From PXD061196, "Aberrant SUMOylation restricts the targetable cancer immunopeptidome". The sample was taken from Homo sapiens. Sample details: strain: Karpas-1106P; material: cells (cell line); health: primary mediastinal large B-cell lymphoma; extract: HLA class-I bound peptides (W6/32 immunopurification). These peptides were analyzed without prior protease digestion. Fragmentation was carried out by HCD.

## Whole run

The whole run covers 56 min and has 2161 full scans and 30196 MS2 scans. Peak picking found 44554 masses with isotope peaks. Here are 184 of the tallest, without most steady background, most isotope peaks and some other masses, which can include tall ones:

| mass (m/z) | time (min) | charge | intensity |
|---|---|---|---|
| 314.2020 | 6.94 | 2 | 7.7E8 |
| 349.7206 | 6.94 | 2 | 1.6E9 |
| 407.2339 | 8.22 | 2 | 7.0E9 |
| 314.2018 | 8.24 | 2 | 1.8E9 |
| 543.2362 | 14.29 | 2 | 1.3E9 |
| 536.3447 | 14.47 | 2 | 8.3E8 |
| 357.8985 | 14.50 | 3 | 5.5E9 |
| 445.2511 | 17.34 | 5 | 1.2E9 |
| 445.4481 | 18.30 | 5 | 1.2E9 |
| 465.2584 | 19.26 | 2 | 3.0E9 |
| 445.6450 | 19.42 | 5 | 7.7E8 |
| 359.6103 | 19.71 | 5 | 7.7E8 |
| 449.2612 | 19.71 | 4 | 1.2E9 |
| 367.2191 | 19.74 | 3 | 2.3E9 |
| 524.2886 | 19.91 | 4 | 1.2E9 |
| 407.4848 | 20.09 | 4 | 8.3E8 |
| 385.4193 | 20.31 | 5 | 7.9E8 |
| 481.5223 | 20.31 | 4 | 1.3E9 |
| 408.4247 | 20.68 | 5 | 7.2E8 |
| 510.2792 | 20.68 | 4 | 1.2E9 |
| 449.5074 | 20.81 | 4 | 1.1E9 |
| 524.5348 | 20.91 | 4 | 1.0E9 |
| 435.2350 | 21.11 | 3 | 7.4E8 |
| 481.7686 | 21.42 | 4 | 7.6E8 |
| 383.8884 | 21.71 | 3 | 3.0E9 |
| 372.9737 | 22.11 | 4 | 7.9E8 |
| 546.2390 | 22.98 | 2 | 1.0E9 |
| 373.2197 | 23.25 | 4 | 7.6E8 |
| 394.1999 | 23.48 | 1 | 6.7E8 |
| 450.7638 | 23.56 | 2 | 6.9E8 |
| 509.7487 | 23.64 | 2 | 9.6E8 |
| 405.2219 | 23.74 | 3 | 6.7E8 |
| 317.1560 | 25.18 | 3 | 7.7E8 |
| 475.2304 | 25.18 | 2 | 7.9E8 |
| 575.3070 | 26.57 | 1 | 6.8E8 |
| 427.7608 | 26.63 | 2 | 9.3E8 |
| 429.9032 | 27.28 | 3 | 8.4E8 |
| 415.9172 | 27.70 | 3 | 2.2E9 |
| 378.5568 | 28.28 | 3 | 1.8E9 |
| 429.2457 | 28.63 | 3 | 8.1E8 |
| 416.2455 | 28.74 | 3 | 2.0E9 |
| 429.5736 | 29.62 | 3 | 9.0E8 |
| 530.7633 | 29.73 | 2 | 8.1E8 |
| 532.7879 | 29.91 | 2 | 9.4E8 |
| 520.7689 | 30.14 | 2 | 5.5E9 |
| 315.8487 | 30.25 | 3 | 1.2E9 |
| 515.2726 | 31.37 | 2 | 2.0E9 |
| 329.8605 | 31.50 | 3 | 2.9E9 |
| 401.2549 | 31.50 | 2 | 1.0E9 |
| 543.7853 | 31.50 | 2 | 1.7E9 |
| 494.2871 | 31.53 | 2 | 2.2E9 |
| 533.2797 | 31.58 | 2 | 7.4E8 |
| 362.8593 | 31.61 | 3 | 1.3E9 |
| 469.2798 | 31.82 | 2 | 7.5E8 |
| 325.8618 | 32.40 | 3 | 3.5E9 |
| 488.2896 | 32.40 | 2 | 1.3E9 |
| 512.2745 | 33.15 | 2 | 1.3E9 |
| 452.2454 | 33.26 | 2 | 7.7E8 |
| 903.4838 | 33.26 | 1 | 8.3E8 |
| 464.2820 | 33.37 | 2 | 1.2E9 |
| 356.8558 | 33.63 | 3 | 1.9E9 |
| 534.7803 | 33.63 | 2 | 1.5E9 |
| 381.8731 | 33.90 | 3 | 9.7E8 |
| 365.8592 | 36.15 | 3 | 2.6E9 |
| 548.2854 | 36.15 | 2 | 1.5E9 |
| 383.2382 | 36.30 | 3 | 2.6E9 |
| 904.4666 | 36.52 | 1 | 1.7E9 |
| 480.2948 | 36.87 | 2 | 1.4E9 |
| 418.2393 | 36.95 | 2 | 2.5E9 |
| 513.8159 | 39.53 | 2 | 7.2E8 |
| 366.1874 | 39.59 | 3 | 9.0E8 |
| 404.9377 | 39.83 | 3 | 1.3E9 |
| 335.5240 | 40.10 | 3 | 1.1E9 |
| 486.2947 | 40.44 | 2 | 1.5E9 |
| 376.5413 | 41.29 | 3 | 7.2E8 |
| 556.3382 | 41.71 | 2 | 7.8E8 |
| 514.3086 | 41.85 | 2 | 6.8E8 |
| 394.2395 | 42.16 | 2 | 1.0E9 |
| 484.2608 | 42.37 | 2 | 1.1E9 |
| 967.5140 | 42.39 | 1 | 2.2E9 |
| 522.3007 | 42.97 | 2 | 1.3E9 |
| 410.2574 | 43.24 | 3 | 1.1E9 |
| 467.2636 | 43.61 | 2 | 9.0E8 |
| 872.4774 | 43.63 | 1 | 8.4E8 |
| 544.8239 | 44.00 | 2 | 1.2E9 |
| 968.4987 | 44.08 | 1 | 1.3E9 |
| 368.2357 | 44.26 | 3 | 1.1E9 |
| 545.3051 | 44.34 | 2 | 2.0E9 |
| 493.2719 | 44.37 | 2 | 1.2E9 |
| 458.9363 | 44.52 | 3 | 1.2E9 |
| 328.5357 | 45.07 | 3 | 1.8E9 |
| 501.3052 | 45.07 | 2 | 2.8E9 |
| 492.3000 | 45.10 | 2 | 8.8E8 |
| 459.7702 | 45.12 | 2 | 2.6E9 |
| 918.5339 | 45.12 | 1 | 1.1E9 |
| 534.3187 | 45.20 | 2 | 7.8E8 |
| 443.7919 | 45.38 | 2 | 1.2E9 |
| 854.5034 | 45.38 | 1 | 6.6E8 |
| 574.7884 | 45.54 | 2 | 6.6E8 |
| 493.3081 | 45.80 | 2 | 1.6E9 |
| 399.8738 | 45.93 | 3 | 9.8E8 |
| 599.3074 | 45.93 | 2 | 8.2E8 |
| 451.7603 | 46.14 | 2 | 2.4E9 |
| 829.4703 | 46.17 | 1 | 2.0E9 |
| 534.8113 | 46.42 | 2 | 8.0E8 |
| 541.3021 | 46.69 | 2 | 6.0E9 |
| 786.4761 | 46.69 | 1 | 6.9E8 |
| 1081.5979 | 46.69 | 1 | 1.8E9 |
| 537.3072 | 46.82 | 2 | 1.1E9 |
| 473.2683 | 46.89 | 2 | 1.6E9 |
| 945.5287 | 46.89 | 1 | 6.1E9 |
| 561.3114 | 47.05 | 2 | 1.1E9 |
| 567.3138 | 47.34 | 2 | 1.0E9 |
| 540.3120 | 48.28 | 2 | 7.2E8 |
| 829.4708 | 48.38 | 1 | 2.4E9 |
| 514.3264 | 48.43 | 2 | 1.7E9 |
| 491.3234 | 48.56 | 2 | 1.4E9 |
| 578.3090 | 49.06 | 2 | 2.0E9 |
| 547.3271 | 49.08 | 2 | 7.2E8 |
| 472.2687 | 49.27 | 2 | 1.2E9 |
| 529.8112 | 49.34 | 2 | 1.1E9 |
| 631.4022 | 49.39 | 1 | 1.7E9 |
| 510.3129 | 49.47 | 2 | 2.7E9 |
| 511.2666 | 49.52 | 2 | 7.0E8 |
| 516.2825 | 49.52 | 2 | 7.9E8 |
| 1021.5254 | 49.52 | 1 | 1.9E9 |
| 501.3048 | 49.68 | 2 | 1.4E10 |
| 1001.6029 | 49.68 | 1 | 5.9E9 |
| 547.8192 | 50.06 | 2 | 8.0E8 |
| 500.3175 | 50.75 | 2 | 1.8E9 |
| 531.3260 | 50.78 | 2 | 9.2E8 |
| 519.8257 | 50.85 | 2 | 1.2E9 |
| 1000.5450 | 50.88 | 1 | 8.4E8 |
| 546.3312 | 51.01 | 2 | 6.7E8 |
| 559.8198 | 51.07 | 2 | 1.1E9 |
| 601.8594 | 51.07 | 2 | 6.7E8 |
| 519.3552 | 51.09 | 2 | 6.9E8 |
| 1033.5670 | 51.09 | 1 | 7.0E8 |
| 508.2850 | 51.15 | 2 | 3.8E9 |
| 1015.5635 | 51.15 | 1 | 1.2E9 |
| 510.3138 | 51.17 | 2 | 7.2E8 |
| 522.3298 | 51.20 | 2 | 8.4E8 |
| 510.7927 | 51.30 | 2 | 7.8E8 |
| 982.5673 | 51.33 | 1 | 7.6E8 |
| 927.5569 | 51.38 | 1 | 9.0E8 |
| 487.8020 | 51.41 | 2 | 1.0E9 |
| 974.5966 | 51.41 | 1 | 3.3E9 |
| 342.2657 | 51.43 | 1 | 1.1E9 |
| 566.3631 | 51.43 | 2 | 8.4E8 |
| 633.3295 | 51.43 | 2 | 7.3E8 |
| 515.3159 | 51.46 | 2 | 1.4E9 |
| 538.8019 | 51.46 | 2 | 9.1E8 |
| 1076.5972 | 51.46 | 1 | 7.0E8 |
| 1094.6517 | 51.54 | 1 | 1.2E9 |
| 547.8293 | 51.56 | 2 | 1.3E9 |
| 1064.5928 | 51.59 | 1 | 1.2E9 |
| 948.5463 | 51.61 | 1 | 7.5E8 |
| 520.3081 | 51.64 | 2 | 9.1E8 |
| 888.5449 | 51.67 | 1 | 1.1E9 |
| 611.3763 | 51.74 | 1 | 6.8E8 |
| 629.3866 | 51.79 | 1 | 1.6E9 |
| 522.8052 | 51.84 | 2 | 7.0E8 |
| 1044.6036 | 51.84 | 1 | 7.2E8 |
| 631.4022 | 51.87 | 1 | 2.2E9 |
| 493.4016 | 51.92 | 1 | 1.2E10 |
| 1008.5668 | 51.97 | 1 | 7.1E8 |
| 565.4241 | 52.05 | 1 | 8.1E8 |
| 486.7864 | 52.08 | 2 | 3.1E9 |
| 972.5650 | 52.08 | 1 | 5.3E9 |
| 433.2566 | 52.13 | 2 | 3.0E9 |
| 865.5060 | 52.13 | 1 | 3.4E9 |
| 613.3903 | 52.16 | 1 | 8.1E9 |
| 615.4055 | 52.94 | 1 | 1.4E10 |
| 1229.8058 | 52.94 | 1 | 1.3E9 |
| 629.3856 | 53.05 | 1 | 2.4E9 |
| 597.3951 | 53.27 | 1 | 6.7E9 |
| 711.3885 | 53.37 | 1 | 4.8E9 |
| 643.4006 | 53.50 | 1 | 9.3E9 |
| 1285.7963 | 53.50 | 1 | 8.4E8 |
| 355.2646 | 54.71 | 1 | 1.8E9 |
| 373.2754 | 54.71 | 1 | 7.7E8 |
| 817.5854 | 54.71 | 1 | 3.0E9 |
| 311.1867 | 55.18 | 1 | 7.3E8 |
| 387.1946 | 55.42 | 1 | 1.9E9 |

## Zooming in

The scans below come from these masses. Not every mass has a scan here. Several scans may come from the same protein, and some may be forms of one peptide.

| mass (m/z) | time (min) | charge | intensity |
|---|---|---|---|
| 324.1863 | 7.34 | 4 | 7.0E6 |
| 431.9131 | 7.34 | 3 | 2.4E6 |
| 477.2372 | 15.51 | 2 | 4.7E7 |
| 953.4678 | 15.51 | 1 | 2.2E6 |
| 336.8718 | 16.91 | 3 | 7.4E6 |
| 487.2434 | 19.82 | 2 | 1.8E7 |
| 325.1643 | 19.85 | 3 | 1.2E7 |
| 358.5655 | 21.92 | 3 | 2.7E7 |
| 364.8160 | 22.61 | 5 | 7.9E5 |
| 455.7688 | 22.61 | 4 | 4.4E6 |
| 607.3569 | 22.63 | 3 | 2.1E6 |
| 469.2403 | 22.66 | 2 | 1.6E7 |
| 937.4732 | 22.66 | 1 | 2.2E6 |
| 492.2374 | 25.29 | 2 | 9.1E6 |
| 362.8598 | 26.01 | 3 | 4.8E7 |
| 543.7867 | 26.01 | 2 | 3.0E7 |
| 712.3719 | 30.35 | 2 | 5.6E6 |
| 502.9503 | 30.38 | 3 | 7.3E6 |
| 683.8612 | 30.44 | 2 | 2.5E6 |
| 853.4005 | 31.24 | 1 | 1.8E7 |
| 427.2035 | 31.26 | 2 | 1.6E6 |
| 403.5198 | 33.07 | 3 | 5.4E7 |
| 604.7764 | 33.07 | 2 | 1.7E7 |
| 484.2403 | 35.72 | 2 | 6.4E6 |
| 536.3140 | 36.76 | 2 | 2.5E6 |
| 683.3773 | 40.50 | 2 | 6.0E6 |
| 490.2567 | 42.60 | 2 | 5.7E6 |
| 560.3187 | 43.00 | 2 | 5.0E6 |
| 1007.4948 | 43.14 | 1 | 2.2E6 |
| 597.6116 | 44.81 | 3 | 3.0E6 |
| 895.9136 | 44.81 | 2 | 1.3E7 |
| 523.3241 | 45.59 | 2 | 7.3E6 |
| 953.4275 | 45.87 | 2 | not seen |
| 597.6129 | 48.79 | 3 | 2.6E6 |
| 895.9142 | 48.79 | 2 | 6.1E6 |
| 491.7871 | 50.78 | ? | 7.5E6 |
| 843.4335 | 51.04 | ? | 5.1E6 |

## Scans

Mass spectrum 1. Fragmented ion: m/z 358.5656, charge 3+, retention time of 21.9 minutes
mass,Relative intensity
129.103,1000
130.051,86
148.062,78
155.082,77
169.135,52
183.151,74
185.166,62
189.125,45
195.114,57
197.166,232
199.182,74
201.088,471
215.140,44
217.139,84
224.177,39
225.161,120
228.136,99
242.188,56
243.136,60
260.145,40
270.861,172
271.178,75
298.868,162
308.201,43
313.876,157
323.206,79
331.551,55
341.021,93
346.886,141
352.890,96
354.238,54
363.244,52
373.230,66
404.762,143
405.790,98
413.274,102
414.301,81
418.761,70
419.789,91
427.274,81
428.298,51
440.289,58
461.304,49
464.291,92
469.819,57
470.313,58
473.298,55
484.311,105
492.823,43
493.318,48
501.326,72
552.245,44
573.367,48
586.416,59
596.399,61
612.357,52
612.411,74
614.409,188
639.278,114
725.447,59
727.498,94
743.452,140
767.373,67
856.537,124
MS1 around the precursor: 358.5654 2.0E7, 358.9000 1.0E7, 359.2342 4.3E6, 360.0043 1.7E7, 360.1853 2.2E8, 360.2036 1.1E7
Rank 1: no peptide assigned

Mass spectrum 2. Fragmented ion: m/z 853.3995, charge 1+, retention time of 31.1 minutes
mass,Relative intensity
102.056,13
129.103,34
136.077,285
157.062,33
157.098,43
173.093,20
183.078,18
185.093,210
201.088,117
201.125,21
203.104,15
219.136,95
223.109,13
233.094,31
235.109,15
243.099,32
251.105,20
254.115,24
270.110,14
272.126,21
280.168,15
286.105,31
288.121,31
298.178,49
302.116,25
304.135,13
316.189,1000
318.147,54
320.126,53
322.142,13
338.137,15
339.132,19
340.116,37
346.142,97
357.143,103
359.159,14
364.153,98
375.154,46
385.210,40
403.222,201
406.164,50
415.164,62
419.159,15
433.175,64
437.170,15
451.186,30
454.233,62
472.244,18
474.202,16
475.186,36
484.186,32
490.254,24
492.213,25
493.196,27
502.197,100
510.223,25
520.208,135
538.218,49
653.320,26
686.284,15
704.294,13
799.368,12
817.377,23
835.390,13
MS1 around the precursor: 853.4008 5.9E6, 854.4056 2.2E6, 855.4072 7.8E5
Rank 1: EAYSSPSI
Match confidence: highly likely
Other contenders: n/a
Fragment matches:
* 316.189 = y3+
* 136.077 = imm Y
* 185.093 = int. SP
* 403.222 = y4+
* 520.208 = b5-H2O+
* 201.088 = b2+
* 364.153 = b3+
* 219.136 = y2+
* 433.175 = b4-H2O+
* 320.126 = int. YSS-H2O
* 538.218 = b5+
* 298.178 = y3-H2O+
* 157.098 = int. SP-CO
* 385.210 = y4-H2O+
* 233.094 = int. YS-H2O
* 451.186 = b4+
* 653.320 = y6+
* 510.223 = a5+
* 490.254 = y5+
* 254.115 = int. SSP-H2O
* 272.126 = int. SSP
* 201.125 = y2-H2O+
* 251.105 = int. YS
* 173.093 = a2+
* 472.244 = y5-H2O+
* 235.109 = int. AY
* 338.137 = int. YSS
* 359.159 = int. SSPS
* 704.294 = b7-H2O+
* 223.109 = int. YS-CO
* 835.390 = prec-H2O+
* 322.142 = int. AYS
* 102.056 = a1+

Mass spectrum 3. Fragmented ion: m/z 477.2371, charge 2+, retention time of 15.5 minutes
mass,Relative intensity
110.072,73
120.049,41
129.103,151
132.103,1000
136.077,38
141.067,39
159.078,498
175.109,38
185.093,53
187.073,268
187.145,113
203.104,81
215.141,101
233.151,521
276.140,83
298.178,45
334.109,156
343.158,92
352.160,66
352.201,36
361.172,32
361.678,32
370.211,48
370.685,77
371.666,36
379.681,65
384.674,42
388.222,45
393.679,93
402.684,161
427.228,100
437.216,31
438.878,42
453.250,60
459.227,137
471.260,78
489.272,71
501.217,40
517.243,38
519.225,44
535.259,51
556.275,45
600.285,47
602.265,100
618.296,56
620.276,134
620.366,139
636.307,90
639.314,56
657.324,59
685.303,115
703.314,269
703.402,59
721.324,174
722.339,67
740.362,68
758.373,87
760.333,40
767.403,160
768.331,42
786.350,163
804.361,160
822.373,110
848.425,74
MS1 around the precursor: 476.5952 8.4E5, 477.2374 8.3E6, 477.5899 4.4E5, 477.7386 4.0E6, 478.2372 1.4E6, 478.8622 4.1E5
Rank 1: DAM[Oxidation]KGTTTI
Match confidence: almost certain
Other contenders: n/a
Fragment matches:
* 132.103 = y1+
* 233.151 = y2+
* 159.078 = a2+
* 703.314 = b7-H2O+
* 187.073 = b2+
* 721.324 = b7+
* 402.684 = b8-H2O++
* 767.403 = y7+
* 804.361 = b8-H2O+
* 334.109 = b3+
* 620.366 = y6+
* 620.276 = b6+
* 822.373 = b8+
* 215.141 = y2-H2O+
* 602.265 = b6-H2O+
* 758.373 = b8-CH4SO+
* 276.140 = int. M[Oxidation]K
* 203.104 = int. TT
* 352.160 = b7-H2O++
* 657.324 = b7-CH4SO+
* 703.402 = y7-CH4SO+
* 185.093 = int. TT-H2O
* 388.222 = int. KGTT
* 556.275 = b6-CH4SO+
* 519.225 = b5+
* 501.217 = b5-H2O+
* 175.109 = int. TT-CO
* 361.172 = int. GTTT

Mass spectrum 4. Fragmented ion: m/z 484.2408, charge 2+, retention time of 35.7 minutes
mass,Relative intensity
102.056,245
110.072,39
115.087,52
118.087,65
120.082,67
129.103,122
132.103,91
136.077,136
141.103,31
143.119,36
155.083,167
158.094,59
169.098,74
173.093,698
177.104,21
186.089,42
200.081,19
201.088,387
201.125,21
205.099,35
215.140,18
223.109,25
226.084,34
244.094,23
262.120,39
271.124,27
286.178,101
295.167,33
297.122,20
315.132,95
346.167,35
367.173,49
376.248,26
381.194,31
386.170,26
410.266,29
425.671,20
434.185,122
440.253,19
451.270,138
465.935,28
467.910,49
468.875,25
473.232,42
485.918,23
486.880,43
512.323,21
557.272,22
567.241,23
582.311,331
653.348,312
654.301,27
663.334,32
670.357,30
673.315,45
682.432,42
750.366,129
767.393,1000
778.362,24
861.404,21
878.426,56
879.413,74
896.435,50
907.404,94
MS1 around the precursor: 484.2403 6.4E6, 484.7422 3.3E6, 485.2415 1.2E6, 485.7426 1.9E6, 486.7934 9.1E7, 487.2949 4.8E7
Rank 1: AENAMRYI
Match confidence: almost certain
Other contenders: n/a
Fragment matches:
* 767.393 = y6+
* 173.093 = a2+
* 201.088 = b2+
* 582.311 = y4+
* 653.348 = y5+
* 102.056 = imm E
* 451.270 = y3+
* 136.077 = imm Y
* 750.366 = y6-NH3+
* 315.132 = b3+
* 132.103 = y1+
* 879.413 = y7-NH3+
* 158.094 = int. NA-CO
* 878.426 = y7-H2O+
* 896.435 = y7+
* 673.315 = b6+
* 186.089 = int. NA
* 473.232 = int. NAMR
* 226.084 = int. EN-H2O
* 295.167 = y2+
* 386.170 = b4+
* 244.094 = int. EN
* 297.122 = b3-H2O+

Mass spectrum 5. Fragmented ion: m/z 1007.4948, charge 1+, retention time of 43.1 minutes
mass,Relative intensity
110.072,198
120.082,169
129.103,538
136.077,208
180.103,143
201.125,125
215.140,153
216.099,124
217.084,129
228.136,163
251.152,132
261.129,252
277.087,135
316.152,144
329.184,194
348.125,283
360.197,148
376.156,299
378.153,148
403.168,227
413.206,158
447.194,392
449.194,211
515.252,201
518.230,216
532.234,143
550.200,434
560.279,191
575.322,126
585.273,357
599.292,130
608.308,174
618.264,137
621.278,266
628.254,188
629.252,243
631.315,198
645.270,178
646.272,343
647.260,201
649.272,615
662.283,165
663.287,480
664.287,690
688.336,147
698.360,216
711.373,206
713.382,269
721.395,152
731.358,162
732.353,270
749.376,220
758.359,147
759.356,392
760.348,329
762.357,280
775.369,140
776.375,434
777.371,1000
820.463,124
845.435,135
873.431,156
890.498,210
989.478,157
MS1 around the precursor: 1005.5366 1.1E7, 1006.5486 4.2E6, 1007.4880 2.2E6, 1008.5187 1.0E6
Rank 1: AMAEM[Oxidation]VLQV
Match confidence: highly likely
Other contenders: AM[Oxidation]AEMVLQV - less likely
Fragment matches (top candidate):
* 649.272 = b6+
* 550.200 = b5+
* 585.273 = b6-CH4SO+
* 762.357 = b7+
* 403.168 = b4+
* 228.136 = y2-H2O+
* 989.478 = prec-H2O+

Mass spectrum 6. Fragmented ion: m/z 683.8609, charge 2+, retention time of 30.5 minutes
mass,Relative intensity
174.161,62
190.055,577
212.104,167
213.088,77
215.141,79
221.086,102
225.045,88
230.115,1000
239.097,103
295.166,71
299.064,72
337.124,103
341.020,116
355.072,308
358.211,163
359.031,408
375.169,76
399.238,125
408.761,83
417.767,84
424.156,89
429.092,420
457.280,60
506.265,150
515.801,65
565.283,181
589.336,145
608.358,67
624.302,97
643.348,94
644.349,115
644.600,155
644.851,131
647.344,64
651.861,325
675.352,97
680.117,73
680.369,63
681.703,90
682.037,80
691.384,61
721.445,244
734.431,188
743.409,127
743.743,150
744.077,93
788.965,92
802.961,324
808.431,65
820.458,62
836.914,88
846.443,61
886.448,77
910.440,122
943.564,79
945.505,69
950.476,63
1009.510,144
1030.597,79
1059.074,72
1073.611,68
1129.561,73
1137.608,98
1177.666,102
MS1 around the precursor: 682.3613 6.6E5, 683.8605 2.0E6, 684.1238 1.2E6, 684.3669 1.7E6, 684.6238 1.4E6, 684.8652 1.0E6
Rank 1: [Acetyl]-M[Oxidation]FSSSAKIVKPN
Match confidence: almost certain
Other contenders: n/a
Fragment matches:
* 230.115 = y2+
* 190.055 = b1+
* 651.861 = prec-CH4SO++
* 212.104 = y2-H2O+
* 358.211 = y3+
* 589.336 = y11++
* 1009.510 = b9+
* 910.440 = b8+
* 337.124 = b2+
* 1177.666 = y11+
* 1137.608 = b10+
* 675.352 = prec-NH3++
* 424.156 = b3+
* 943.564 = y9+
* 1030.597 = y10+
* 213.088 = y2-NH3+
* 945.505 = b9-CH4SO+
* 1073.611 = b10-CH4SO+
* 515.801 = y10++
* 846.443 = b8-CH4SO+
* 457.280 = y4+

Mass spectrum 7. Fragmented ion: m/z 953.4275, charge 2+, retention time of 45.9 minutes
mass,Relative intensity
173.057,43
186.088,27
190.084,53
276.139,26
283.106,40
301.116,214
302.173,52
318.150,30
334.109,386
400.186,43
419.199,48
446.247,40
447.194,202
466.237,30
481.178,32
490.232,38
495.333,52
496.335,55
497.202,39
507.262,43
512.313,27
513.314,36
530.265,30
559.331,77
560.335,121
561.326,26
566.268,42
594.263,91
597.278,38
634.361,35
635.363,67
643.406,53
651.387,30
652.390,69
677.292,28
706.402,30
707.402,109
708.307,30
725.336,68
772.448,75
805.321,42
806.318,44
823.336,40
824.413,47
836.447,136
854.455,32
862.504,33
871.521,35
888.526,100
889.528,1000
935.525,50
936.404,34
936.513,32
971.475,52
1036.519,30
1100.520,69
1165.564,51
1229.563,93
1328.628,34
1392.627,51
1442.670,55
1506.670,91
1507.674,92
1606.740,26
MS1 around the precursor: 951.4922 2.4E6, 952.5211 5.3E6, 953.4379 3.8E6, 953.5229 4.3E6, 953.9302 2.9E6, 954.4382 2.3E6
Rank 1: DGQVNYEEFVQMM[Oxidation]TAK
Match confidence: highly likely
Other contenders: n/a
Fragment matches:
* 301.116 = b3+
* 1229.563 = y10+
* 1507.674 = y12+ isotope
* 1506.670 = y12+
* 1100.520 = y9+
* 725.336 = y6+
* 1442.670 = y12-CH4SO+
* 302.173 = y3-NH3+
* 971.475 = y8+
* 1392.627 = y11+
* 1165.564 = y10-CH4SO+
* 824.413 = y7+
* 173.057 = b2+
* 400.186 = b4+
* 283.106 = b3-H2O+
* 497.202 = b5-NH3+
* 597.278 = y5+
* 1328.628 = y11-CH4SO+
* 1036.519 = y9-CH4SO+
* 466.237 = y4+
* 708.307 = y6-NH3+
* 677.292 = b6+

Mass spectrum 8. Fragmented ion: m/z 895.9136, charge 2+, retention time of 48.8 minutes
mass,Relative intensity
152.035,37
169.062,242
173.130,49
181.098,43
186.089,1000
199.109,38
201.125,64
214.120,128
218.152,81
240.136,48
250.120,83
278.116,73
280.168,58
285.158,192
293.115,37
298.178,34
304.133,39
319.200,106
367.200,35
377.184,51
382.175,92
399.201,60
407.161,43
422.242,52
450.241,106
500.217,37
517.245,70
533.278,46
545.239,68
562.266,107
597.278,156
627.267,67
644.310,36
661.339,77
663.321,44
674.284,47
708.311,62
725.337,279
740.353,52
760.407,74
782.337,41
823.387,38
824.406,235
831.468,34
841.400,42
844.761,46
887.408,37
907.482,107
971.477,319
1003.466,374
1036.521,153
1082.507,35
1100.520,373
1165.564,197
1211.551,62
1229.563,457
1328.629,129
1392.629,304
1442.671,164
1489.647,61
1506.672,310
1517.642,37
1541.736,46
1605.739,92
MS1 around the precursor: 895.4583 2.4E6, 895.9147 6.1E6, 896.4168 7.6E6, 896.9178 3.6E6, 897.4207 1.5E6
Against scan 7, the neutral mass is about 115.03 Da lighter. Shared peaks include scan 7's y5+, y6+, y7+, y8+, y9+, y10+, y11+ and y12+. Moved by the same mass: scan 7's b3+ to 186.089 (b2+ here), b4+ to 285.158 (b3+ here), b6+ to 562.266 (b5+ here).
Rank 1: GQVNYEEFVQM[Oxidation]MTAK
Match confidence: highly likely
Other contenders: n/a
Fragment matches:
* 186.089 = b2+
* 1229.563 = y10+
* 1100.520 = y9+
* 971.477 = y8+
* 1506.672 = y12+
* 1392.629 = y11+
* 725.337 = y6+
* 169.062 = b2-NH3+
* 824.406 = y7+
* 1165.564 = y10-CH4SO+
* 285.158 = b3+
* 1442.671 = y12-CH4SO+
* 597.278 = y5+
* 1036.521 = y9-CH4SO+
* 1328.629 = y11-CH4SO+
* 214.120 = int. VN
* 562.266 = b5+
* 907.482 = y8-CH4SO+
* 319.200 = y3+
* 450.241 = y4+
* 382.175 = b4-NH3+
* 1605.739 = y13+
* 250.120 = int. NY-CO
* 218.152 = y2+
* 661.339 = y6-CH4SO+
* 760.407 = y7-CH4SO+
* 278.116 = int. NY
* 545.239 = b5-NH3+
* 201.125 = y2-NH3+
* 1211.551 = y10-H2O+
* 708.311 = y6-NH3+
* 1489.647 = y12-NH3+
* 399.201 = b4+
* 377.184 = int. VNY
* 674.284 = b6-NH3+
* 533.278 = y5-CH4SO+
* 1541.736 = y13-CH4SO+
* 407.161 = int. NYE
* 304.133 = int. MTA
* 293.115 = int. YE
* 887.408 = prec-NH3++
* 1082.507 = y9-H2O+

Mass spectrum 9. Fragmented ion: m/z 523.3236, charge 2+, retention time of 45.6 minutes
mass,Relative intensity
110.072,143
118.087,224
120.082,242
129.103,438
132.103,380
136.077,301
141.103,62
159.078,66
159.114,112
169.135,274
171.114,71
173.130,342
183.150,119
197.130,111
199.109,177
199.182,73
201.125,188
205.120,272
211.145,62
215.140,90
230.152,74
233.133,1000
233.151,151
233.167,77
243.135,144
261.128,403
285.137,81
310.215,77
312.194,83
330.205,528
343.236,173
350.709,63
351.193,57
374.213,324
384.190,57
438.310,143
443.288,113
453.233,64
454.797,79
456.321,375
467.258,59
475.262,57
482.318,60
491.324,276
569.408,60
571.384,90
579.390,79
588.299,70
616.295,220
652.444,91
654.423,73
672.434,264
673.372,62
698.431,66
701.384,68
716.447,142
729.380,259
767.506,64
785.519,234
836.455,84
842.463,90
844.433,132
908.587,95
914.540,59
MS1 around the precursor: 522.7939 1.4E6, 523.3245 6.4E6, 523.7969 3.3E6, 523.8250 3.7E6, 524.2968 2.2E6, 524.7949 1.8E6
Rank 1: M[Oxidation]LLTKLPTI
Match confidence: almost certain
Other contenders: n/a
Fragment matches:
* 233.133 = a2+
* 330.205 = y3+
* 261.128 = b2+
* 132.103 = y1+
* 456.321 = int. LLTK
* 374.213 = b3+
* 491.324 = prec-CH4SO++
* 672.434 = y6+
* 785.519 = y7+
* 343.236 = int. LTK
* 233.151 = y2+
* 716.447 = b6+
* 443.288 = y4+
* 197.130 = b2-CH4SO+
* 652.444 = b6-CH4SO+
* 215.140 = y2-H2O+
* 571.384 = y5+
* 312.194 = y3-H2O+
* 310.215 = b3-CH4SO+
* 654.423 = y6-H2O+
* 698.431 = b6-H2O+
* 767.506 = y7-H2O+
* 914.540 = b8+
* 475.262 = b4+

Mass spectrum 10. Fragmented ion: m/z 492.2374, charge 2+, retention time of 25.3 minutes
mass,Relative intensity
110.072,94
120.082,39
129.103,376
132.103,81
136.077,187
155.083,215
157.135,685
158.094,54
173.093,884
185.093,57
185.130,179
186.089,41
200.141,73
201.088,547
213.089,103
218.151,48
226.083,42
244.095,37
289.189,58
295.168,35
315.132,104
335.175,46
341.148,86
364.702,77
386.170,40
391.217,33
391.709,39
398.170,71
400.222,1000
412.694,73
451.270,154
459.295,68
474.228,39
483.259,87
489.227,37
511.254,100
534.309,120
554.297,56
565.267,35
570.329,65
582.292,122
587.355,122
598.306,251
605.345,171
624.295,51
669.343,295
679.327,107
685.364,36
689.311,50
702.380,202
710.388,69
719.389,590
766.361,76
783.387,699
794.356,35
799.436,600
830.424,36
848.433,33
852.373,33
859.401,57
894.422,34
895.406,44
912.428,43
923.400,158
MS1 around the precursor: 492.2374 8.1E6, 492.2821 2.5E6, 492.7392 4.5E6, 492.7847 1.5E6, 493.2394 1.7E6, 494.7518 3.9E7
Against scan 4, this peptide measures about 15.99 Da heavier. Recurring here: that scan's b2+, b3+, b4+, y1+, y2+ and y3+. Shifted by that mass: that scan's b6+ to 689.311, y4+ to 598.306, y5+ to 669.343, y6+ to 783.387, y7+ to 912.428.
Rank 1: AENAM[Oxidation]RYI
Match confidence: almost certain
Other contenders: n/a
Fragment matches:
* 173.093 = a2+
* 783.387 = y6+
* 719.389 = y6-CH4SO+
* 201.088 = b2+
* 669.343 = y5+
* 598.306 = y4+
* 136.077 = imm Y
* 605.345 = y5-CH4SO+
* 451.270 = y3+
* 534.309 = y4-CH4SO+
* 315.132 = b3+
* 132.103 = y1+
* 766.361 = y6-NH3+
* 689.311 = b6+
* 335.175 = y5++
* 895.406 = y7-NH3+
* 912.428 = y7+
* 386.170 = b4+
* 489.227 = int. NAM[Oxidation]R
* 295.168 = y2+
* 894.422 = y7-H2O+
* 848.433 = y7-CH4SO+
* 852.373 = b7+

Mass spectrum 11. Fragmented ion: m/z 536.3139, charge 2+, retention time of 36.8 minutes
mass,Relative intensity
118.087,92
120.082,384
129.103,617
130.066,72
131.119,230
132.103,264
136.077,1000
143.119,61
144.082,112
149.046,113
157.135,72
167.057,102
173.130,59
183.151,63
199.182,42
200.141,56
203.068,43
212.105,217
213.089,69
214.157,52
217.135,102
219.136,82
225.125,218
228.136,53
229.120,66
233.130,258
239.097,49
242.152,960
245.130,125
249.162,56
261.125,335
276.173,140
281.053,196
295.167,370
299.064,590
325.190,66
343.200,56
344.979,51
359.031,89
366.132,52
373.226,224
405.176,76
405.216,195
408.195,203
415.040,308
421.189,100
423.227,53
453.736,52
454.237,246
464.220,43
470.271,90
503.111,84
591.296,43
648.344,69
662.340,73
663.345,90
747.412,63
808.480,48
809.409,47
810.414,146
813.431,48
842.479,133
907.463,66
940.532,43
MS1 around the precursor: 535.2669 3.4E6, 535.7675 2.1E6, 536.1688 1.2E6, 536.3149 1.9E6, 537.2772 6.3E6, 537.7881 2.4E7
Rank 1: unidentified

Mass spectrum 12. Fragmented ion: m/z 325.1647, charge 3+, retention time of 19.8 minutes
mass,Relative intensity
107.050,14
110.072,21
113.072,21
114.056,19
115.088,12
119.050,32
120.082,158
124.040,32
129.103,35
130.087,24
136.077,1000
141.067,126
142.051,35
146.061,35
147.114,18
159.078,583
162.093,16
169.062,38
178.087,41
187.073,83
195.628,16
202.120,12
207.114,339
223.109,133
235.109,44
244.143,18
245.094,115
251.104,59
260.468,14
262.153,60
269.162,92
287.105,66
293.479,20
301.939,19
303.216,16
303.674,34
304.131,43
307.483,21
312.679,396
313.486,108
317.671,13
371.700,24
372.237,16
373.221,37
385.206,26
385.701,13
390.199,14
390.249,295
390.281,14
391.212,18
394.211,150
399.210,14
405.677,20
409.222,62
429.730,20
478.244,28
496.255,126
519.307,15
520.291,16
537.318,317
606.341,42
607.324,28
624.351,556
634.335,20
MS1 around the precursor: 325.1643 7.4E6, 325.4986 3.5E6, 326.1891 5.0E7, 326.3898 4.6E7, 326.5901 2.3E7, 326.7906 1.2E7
Rank 1: DAYSFSRK
Match confidence: almost certain
Other contenders: n/a
Fragment matches:
* 136.077 = imm Y
* 159.078 = a2+
* 624.351 = y5+
* 312.679 = y5++
* 207.114 = int. AY-CO
* 537.318 = y4+
* 390.249 = y3+
* 120.082 = imm F
* 394.211 = y6++
* 223.109 = int. YS-CO
* 269.162 = y4++
* 187.073 = b2+
* 251.104 = int. YS
* 235.109 = int. AY
* 606.341 = y5-H2O+
* 169.062 = b2-H2O+
* 373.221 = y3-NH3+
* 129.103 = y1-H2O+
* 303.674 = y5-H2O++
* 478.244 = int. SFSR
* 607.324 = y5-NH3+
* 385.206 = y6-H2O++
* 130.087 = y1-NH3+
* 405.677 = b7-NH3++
* 429.730 = y7++
* 391.212 = int. FSR
* 244.143 = int. SR
* 147.114 = y1+
* 372.237 = y3-H2O+
* 520.291 = y4-NH3+
* 195.628 = y3++
* 303.216 = y2+
* 519.307 = y4-H2O+
* 385.701 = y6-NH3++

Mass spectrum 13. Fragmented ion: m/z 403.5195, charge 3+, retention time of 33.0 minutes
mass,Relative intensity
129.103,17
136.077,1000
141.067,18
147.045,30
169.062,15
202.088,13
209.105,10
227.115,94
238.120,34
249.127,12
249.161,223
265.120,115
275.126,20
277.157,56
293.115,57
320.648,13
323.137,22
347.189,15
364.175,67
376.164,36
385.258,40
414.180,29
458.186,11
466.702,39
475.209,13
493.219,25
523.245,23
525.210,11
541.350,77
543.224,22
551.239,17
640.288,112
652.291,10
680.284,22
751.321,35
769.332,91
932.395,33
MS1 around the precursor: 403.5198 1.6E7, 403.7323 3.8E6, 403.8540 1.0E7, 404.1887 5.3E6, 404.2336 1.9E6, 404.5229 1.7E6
Rank 1: YLYEFEHHA
Match confidence: almost certain
Other contenders: n/a
Fragment matches:
* 136.077 = imm Y
* 249.161 = a2+
* 265.120 = int. YE-CO
* 640.288 = y5+
* 227.115 = y2+
* 769.332 = y6+
* 364.175 = y3+
* 293.115 = int. YE
* 277.157 = b2+
* 466.702 = y7++
* 376.164 = y6-H2O++
* 751.321 = y6-H2O+
* 932.395 = y7+
* 414.180 = int. FEH
* 493.219 = y4+
* 523.245 = y8++
* 543.224 = int. EFEH
* 275.126 = int. HH
* 551.239 = int. FEHH
* 475.209 = y4-H2O+
* 320.648 = y5++
* 209.105 = y2-H2O+

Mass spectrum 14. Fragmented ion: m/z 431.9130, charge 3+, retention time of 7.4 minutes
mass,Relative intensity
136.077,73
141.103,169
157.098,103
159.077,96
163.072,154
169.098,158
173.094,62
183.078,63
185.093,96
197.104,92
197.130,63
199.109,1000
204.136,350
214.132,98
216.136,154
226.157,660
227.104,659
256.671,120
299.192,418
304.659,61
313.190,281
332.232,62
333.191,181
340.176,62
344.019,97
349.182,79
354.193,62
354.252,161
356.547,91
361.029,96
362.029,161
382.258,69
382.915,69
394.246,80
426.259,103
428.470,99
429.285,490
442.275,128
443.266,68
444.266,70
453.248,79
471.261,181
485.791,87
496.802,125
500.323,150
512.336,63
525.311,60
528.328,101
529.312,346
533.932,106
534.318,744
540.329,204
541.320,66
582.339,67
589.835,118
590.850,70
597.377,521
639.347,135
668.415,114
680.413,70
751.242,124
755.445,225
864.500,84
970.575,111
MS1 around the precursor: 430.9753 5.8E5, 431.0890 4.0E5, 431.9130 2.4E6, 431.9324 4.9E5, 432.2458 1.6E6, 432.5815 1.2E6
Rank 1: PEPSKSAPAPKKG
Match confidence: almost certain
Other contenders: n/a
Fragment matches:
* 199.109 = a2+
* 534.318 = y11++
* 226.157 = int. PK
* 227.104 = b2+
* 597.377 = y6+
* 429.285 = y4+
* 299.192 = y6++
* 204.136 = y2+
* 313.190 = int. PSK
* 755.445 = y8+
* 471.261 = int. PSKSA
* 141.103 = int. AP-CO
* 354.252 = int. PKK
* 169.098 = int. AP
* 216.136 = int. SK
* 500.323 = y5+
* 442.275 = y9++
* 589.835 = y12-H2O++
* 668.415 = y7+
* 970.575 = y10+
* 157.098 = int. PS-CO
* 159.077 = int. SA
* 185.093 = int. PS
* 356.547 = y11+++
* 485.791 = y10++
* 394.246 = int. PAPK
* 349.182 = b7++
* 340.176 = b7-H2O++
* 332.232 = y3+
* 304.659 = b6-H2O++
* 525.311 = y11-H2O++

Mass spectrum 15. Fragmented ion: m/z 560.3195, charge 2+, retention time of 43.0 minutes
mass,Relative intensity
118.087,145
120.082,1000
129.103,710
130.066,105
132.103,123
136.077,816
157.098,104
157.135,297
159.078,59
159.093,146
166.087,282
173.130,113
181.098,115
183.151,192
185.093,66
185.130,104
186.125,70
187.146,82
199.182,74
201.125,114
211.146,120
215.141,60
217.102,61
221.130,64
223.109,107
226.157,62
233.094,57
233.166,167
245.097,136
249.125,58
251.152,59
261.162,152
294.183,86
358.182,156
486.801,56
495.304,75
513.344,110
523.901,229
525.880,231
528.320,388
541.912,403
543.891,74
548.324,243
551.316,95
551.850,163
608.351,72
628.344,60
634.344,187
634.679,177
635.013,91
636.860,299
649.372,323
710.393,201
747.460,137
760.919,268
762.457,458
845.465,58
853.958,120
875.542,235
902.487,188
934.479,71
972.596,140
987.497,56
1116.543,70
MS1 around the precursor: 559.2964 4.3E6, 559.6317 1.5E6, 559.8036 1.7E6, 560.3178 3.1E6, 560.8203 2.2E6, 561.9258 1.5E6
Rank 1: M[Oxidation]PLLTPRYI
Match confidence: almost certain
Other contenders: n/a
Fragment matches:
* 136.077 = imm Y
* 762.457 = y6+
* 528.320 = prec-CH4SO++
* 649.372 = y5+
* 548.324 = y4+
* 875.542 = y7+
* 358.182 = b3+
* 972.596 = y8+
* 245.097 = b2+
* 132.103 = y1+
* 181.098 = b2-CH4SO+
* 551.316 = prec-H2O++
* 294.183 = b3-CH4SO+
* 217.102 = a2+
* 486.801 = y8++

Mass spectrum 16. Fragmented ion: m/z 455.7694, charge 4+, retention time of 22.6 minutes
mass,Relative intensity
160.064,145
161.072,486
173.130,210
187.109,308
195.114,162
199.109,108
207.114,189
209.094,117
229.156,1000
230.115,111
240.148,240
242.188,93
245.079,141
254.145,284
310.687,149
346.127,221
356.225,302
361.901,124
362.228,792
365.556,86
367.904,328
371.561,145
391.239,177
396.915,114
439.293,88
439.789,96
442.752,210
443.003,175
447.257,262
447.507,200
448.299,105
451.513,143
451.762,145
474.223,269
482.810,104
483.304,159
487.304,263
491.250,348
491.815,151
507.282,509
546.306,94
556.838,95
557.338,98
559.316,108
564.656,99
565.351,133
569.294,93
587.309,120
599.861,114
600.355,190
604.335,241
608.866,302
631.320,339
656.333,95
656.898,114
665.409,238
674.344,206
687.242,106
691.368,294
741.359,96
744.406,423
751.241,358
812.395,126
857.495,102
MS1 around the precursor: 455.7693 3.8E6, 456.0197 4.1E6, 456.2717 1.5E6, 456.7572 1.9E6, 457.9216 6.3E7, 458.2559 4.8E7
Rank 1: KGKSRPKLSFSLKTQD
Match confidence: highly likely
Other contenders: n/a
Fragment matches:
* 491.250 = y4+
* 608.866 = b11++
* 691.368 = y6+
* 474.223 = y4-NH3+
* 604.335 = y5+
* 665.409 = b12++
* 346.127 = y3-NH3+
* 674.344 = y6-NH3+
* 600.355 = b11-NH3++
* 483.304 = b9-NH3++
* 491.815 = b9++
* 451.762 = prec-NH3++++ isotope
* 451.513 = prec-NH3++++
* 245.079 = y2-NH3+
* 565.351 = b10++
* 587.309 = y5-NH3+
* 656.898 = b12-NH3++
* 599.861 = b11-H2O++
* 448.299 = b8++
* 482.810 = b9-H2O++
* 564.656 = y15+++
* 557.338 = b10-NH3++ isotope
* 439.789 = b8-NH3++
* 556.838 = b10-NH3++
* 439.293 = b8-H2O++

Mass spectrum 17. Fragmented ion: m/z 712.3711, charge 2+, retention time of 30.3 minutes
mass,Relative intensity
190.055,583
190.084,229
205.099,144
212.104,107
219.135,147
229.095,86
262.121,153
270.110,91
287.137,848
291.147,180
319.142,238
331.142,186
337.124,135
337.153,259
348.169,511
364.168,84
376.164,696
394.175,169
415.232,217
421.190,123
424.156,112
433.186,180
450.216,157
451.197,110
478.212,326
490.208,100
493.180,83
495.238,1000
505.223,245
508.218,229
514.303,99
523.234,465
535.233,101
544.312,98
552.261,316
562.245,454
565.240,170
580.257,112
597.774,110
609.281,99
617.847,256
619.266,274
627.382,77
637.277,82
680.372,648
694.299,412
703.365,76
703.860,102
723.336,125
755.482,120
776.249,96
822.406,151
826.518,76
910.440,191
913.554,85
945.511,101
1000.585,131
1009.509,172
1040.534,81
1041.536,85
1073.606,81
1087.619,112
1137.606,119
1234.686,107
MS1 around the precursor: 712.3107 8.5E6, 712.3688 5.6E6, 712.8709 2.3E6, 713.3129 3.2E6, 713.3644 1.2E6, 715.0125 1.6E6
Against scan 6, this peptide measures about 57.02 Da heavier. The peaks in common include that scan's b1+, b2+, b3+, b8+, b9+ and b10+. Moved by the same mass: scan 6's y2+ to 287.137 (y3+ here), y3+ to 415.232 (y4+ here), y4+ to 514.303 (y5+ here), y9+ to 1000.585 (y10+ here), y10+ to 1087.619 (y11+ here).
Rank 1: [Acetyl]-M[Oxidation]FSSSAKIVKPNG
Match confidence: almost certain
Other contenders: n/a
Fragment matches:
* 287.137 = y3+
* 680.372 = prec-CH4SO++
* 190.055 = b1+
* 617.847 = y12++
* 190.084 = y2+
* 415.232 = y4+
* 910.440 = b8+
* 1009.509 = b9+
* 337.124 = b2+
* 1000.585 = y10+
* 755.482 = y7+
* 1137.606 = b10+
* 1087.619 = y11+
* 424.156 = b3+
* 1234.686 = y12+
* 703.860 = prec-NH3++
* 945.511 = b9-CH4SO+
* 514.303 = y5+
* 544.312 = y11++
* 270.110 = y3-NH3+
* 913.554 = y9+
* 493.180 = b4-H2O+
* 1073.606 = b10-CH4SO+
* 627.382 = y6+
* 703.365 = prec-H2O++
* 826.518 = y8+

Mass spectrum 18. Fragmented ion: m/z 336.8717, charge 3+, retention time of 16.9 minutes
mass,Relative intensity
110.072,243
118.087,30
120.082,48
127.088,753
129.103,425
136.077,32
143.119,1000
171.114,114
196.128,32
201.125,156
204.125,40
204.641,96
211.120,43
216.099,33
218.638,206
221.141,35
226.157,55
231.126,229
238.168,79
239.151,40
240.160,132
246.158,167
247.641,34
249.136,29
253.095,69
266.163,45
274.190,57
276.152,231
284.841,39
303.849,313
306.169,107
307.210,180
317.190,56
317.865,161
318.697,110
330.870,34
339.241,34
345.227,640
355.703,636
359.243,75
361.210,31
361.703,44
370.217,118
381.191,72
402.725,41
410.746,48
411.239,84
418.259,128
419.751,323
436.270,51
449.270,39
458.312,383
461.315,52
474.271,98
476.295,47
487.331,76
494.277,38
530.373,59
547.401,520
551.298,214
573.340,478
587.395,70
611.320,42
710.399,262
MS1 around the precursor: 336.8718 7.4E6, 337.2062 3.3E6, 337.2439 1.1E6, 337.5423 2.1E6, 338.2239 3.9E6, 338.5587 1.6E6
Rank 1: GLKHDIARV
Match confidence: almost certain
Other contenders: n/a
Fragment matches:
* 143.119 = a2+
* 345.227 = y3+
* 355.703 = y6++
* 573.340 = y5+
* 458.312 = y4+
* 419.751 = y7++
* 710.399 = y6+
* 110.072 = imm H
* 276.152 = b5++
* 551.298 = b5+
* 218.638 = b4++
* 317.865 = y8+++
* 418.259 = b4-H2O+
* 171.114 = b2+
* 411.239 = y7-NH3++
* 238.168 = int. KH-CO
* 381.191 = int. KHD
* 253.095 = int. HD
* 274.190 = y2+
* 436.270 = b4+
* 410.746 = y7-H2O++
* 476.295 = y8++
* 266.163 = int. KH
* 494.277 = int. LKHD
* 330.870 = prec-H2O+++
* 118.087 = y1+

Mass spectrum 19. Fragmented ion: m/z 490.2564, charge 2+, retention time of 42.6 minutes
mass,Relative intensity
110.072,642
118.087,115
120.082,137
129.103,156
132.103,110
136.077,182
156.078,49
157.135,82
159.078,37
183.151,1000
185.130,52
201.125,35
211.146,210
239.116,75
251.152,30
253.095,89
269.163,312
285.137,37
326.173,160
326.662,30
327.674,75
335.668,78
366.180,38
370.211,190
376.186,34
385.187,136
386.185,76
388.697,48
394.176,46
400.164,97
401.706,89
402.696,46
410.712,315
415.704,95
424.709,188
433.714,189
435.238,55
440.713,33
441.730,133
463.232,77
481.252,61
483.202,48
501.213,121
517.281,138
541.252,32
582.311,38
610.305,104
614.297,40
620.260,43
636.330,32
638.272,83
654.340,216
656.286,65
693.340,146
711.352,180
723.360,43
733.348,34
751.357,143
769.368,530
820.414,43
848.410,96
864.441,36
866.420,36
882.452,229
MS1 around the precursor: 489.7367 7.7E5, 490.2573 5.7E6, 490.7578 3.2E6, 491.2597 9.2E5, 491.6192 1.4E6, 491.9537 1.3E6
Rank 1: PIDHFTHI
Match confidence: almost certain
Other contenders: n/a
Fragment matches:
* 183.151 = a2+
* 110.072 = imm H
* 769.368 = y6+
* 269.163 = y2+
* 882.452 = y7+
* 654.340 = y5+
* 211.146 = b2+
* 370.211 = y3+
* 424.709 = b7++
* 711.352 = b6+
* 326.173 = b3+
* 693.340 = b6-H2O+
* 751.357 = y6-H2O+
* 517.281 = y4+
* 120.082 = imm F
* 385.187 = y6++
* 441.730 = y7++
* 501.213 = int. DHFT
* 132.103 = y1+
* 610.305 = b5+
* 400.164 = int. DHF
* 848.410 = b7+
* 415.704 = b7-H2O++
* 253.095 = int. DH
* 463.232 = b4+
* 386.185 = int. HFT
* 239.116 = int. TH
* 327.674 = y5++
* 481.252 = prec-H2O++
* 435.238 = a4+
* 820.414 = a7+
* 582.311 = a5+
* 366.180 = int. IDH
* 285.137 = int. HF
* 864.441 = y7-H2O+
* 376.186 = y6-H2O++
* 636.330 = y5-H2O+
* 251.152 = y2-H2O+

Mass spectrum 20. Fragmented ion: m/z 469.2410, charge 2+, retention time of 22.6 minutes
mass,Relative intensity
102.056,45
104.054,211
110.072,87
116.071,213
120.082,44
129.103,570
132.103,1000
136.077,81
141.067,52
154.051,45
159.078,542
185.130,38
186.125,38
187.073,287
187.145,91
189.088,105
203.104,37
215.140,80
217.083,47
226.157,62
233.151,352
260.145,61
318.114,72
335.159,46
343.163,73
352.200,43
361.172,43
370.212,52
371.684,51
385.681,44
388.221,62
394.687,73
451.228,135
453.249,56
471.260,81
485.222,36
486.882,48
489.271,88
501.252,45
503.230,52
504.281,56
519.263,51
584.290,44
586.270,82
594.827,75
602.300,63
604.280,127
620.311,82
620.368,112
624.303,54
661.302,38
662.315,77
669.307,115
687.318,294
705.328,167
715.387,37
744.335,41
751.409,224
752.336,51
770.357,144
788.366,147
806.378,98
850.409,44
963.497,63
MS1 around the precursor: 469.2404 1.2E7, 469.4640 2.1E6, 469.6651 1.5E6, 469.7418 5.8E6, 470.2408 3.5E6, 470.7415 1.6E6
Compared with scan 3, the neutral mass is about 15.99 Da lighter. The peaks in common include that scan's b2+, y1+, y2+ and y6+. Moved by the same mass: that scan's b3+ to 318.114, b5+ to 503.230, b6+ to 604.280, b7+ to 705.328, b8+ to 806.378.
Rank 1: DAMKGTTTI
Match confidence: almost certain
Other contenders: n/a
Fragment matches:
* 132.103 = y1+
* 159.078 = a2+
* 233.151 = y2+
* 687.318 = b7-H2O+
* 187.073 = b2+
* 751.409 = y7+
* 104.054 = imm M
* 705.328 = b7+
* 788.366 = b8-H2O+
* 604.280 = b6+
* 620.368 = y6+
* 806.378 = b8+
* 586.270 = b6-H2O+
* 215.140 = y2-H2O+
* 394.687 = b8-H2O++
* 318.114 = b3+
* 388.221 = int. KGTT
* 260.145 = int. MK
* 503.230 = b5+
* 361.172 = int. GTTT
* 186.125 = int. KG
* 203.104 = int. TT
* 485.222 = b5-H2O+

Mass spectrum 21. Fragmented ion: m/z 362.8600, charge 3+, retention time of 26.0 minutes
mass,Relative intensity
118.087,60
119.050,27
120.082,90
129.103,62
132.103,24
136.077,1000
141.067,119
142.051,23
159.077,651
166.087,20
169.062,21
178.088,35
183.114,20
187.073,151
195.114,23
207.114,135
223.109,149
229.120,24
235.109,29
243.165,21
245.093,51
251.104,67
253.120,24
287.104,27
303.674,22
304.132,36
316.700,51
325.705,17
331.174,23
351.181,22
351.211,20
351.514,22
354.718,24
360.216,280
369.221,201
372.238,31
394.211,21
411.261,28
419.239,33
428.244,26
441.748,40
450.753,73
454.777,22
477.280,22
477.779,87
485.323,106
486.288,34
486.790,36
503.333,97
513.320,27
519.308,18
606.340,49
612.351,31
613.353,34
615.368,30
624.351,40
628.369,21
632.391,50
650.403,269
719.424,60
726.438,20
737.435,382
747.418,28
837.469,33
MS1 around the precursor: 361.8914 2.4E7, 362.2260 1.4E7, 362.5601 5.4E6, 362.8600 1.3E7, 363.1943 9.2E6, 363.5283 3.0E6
Against scan 12, the neutral mass is about 113.09 Da heavier. Recurring here: scan 12's b2+. Shifted by that mass, divided by the ion's charge: that scan's y3+ to 503.333 (y4+ here), y4+ to 650.403 (y5+ here), y4++ to 325.705 (y5++ here), y5+ to 737.435 (y6+ here), y5++ to 369.221 (y6++ here).
Rank 1: DAYSFSRKI
Match confidence: almost certain
Other contenders: n/a
Fragment matches:
* 136.077 = imm Y
* 159.077 = a2+
* 737.435 = y6+
* 360.216 = y6-H2O++
* 650.403 = y5+
* 369.221 = y6++
* 187.073 = b2+
* 223.109 = int. YS-CO
* 207.114 = int. AY-CO
* 485.323 = y4-H2O+
* 503.333 = y4+
* 120.082 = imm F
* 450.753 = y7++
* 251.104 = int. YS
* 719.424 = y6-H2O+
* 316.700 = y5-H2O++
* 632.391 = y5-H2O+
* 441.748 = y7-H2O++
* 372.238 = int. SRK
* 235.109 = int. AY
* 132.103 = y1+
* 243.165 = y4-H2O++
* 169.062 = b2-H2O+
* 519.308 = int. FSRK
* 325.705 = y5++

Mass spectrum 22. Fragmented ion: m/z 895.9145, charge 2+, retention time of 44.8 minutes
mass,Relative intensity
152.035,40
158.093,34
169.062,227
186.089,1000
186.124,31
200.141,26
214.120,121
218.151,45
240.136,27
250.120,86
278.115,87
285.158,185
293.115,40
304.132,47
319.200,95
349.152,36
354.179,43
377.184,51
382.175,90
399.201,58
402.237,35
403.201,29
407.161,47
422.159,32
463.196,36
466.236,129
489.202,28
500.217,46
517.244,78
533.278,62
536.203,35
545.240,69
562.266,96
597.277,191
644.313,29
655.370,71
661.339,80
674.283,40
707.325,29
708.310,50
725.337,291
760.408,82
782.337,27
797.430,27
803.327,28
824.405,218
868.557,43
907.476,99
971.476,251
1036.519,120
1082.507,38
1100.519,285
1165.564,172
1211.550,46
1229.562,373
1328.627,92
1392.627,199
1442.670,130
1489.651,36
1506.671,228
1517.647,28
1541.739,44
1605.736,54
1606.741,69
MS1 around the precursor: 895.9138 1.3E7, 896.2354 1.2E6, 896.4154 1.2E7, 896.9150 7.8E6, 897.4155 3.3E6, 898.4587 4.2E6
Same precursor as scan 8, but 4 min earlier. A modification may sit on another residue here, which would move the fragments between the two sites. Shared peaks include that scan's y6+, y7+, y8+, y9+, y10+, y11+, y12+ and y13+.
Rank 1: GQVNYEEFVQMM[Oxidation]TAK
Match confidence: highly likely
Other contenders: n/a
Fragment matches:
* 186.089 = b2+
* 1229.562 = y10+
* 725.337 = y6+
* 1100.519 = y9+
* 971.476 = y8+
* 1506.671 = y12+
* 169.062 = b2-NH3+
* 824.405 = y7+
* 1392.627 = y11+
* 597.277 = y5+
* 285.158 = b3+
* 1165.564 = y10-CH4SO+
* 1442.670 = y12-CH4SO+
* 466.236 = y4+
* 214.120 = int. VN
* 1036.519 = y9-CH4SO+
* 907.476 = y8-CH4SO+
* 562.266 = b5+
* 319.200 = y3+
* 1328.627 = y11-CH4SO+
* 382.175 = b4-NH3+
* 278.115 = int. NY
* 250.120 = int. NY-CO
* 760.408 = y7-CH4SO+
* 661.339 = y6-CH4SO+
* 545.240 = b5-NH3+
* 1606.741 = y13+ isotope
* 533.278 = y5-CH4SO+
* 399.201 = b4+
* 1605.736 = y13+
* 377.184 = int. VNY
* 708.310 = y6-NH3+
* 407.161 = int. NYE
* 1211.550 = y10-H2O+
* 218.151 = y2+
* 1541.739 = y13-CH4SO+
* 674.283 = b6-NH3+
* 293.115 = int. YE
* 1082.507 = y9-H2O+
* 1489.651 = y12-NH3+
* 402.237 = y4-CH4SO+
* 536.203 = int. NYEE
* 158.093 = a2+
* 422.159 = int. YEE
* 186.124 = int. VN-CO
* 707.325 = y6-H2O+
* 803.327 = b7-NH3+
* 200.141 = y2-H2O+

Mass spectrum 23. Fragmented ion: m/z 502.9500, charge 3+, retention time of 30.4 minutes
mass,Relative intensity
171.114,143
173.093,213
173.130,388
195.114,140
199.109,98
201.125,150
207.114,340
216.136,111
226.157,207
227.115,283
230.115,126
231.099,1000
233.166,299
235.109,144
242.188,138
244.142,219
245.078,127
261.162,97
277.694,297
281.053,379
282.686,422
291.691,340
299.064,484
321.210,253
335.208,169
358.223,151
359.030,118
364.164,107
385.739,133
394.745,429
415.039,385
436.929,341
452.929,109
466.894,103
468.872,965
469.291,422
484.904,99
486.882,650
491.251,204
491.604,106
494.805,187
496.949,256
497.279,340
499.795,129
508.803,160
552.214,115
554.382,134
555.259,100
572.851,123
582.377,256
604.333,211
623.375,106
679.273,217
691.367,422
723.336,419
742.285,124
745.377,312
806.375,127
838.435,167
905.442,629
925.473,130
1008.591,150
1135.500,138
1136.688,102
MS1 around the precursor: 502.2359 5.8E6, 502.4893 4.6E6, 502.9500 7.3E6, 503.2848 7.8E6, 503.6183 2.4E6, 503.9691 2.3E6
Compared with scan 16, the neutral mass is about 313.22 Da lighter. Shared peaks include scan 16's y4+, y5+ and y6+. Moved by the same mass, divided by the ion's charge: scan 16's b8++ to 291.691 (b5++ here), b9++ to 335.208 (b6++ here), b12++ to 508.803 (b9++ here).
Rank 1: SRPKLSFSLKTQD
Match confidence: almost certain
Other contenders: n/a
Fragment matches:
* 282.686 = b5-H2O++
* 469.291 = b4+
* 691.367 = y6+
* 291.691 = b5++
* 497.279 = prec-NH3+++
* 227.115 = b2-NH3+
* 582.377 = b5+
* 496.949 = prec-H2O+++
* 244.142 = b2+
* 604.333 = y5+
* 491.251 = y4+
* 335.208 = b6++
* 838.435 = y7+
* 508.803 = b9++
* 554.382 = a5+
* 925.473 = y8+
* 499.795 = b9-H2O++
* 245.078 = y2-NH3+
* 572.851 = b10++
* 623.375 = b11++

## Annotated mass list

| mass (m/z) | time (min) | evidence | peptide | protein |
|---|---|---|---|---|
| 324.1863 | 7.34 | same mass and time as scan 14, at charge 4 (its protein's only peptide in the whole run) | PEPSKSAPAPKKG | H2BC15 (or a close relative) (rests on one peptide) |
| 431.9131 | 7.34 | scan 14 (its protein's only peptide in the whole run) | PEPSKSAPAPKKG | H2BC15 (or a close relative) (rests on one peptide) |
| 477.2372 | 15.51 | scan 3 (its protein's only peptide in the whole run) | DAM[Oxidation]KGTTTI | KLHL4 (rests on one peptide) |
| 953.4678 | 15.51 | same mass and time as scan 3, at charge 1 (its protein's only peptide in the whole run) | DAM[Oxidation]KGTTTI | KLHL4 (rests on one peptide) |
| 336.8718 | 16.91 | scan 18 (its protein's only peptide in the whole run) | GLKHDIARV | CLEC17A (rests on one peptide) |
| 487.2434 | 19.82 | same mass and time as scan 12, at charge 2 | DAYSFSRK | NCAPD2 |
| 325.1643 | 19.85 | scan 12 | DAYSFSRK | NCAPD2 |
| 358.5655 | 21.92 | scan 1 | no label | - |
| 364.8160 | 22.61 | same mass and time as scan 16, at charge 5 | KGKSRPKLSFSLKTQD | ARGLU1 |
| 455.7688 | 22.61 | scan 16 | KGKSRPKLSFSLKTQD | ARGLU1 |
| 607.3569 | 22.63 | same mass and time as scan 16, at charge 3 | KGKSRPKLSFSLKTQD | ARGLU1 |
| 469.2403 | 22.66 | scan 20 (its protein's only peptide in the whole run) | DAMKGTTTI | KLHL4 (rests on one peptide) |
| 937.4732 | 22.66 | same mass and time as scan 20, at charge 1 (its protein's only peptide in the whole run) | DAMKGTTTI | KLHL4 (rests on one peptide) |
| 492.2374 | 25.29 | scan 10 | AENAM[Oxidation]RYI | NCBP2 |
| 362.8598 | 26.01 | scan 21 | DAYSFSRKI | NCAPD2 |
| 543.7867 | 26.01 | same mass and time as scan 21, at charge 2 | DAYSFSRKI | NCAPD2 |
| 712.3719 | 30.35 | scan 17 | [Acetyl]-M[Oxidation]FSSSAKIVKPNG | RPS7 |
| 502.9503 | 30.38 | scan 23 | SRPKLSFSLKTQD | ARGLU1 |
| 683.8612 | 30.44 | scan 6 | [Acetyl]-M[Oxidation]FSSSAKIVKPN | RPS7 |
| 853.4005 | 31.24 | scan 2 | EAYSSPSI | STT3A |
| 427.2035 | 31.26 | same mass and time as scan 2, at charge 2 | EAYSSPSI | STT3A |
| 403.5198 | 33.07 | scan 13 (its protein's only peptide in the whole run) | YLYEFEHHA | CES4A (rests on one peptide) |
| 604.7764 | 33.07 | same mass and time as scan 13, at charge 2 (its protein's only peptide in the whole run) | YLYEFEHHA | CES4A (rests on one peptide) |
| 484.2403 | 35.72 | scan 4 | AENAMRYI | NCBP2 |
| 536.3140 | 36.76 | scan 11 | no label | - |
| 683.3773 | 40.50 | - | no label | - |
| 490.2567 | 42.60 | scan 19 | PIDHFTHI | MOV10 |
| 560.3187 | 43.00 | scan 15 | M[Oxidation]PLLTPRYI | KLHL12 |
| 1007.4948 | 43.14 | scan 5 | AMAEM[Oxidation]VLQV (site uncertain) | NCAPD2 |
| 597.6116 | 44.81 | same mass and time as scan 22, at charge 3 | GQVNYEEFVQMM[Oxidation]TAK | CALM1 |
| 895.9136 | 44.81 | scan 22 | GQVNYEEFVQMM[Oxidation]TAK | CALM1 |
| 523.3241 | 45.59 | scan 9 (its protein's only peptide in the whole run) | M[Oxidation]LLTKLPTI | TOMM20 (rests on one peptide) |
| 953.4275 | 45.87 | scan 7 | DGQVNYEEFVQMM[Oxidation]TAK | CALM1 |
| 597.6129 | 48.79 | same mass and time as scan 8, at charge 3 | GQVNYEEFVQM[Oxidation]MTAK | CALM1 |
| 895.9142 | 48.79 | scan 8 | GQVNYEEFVQM[Oxidation]MTAK | CALM1 |
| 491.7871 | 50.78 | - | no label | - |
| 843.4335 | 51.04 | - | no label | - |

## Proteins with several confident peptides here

- Scans 5, 12 and 21: 3 peptides of Condensin complex subunit 1 (NCAPD2, Q15021). These scans cover residues 340-348 and 626-634 of its 1401 residues.
- Scans 6 and 17: 2 peptides of Small ribosomal subunit protein eS7 (RPS7, P62081). These scans cover residues 1-13 of its 194 residues.
- Scans 7, 8 and 22: 2 peptides of Calmodulin-1 (CALM1, P0DP23). These scans cover residues 134-149 of its 149 residues.
- Scans 16 and 23: 2 peptides of Arginine and glutamate-rich protein 1 (ARGLU1, Q9NWB6). These scans cover residues 258-273 of its 273 residues.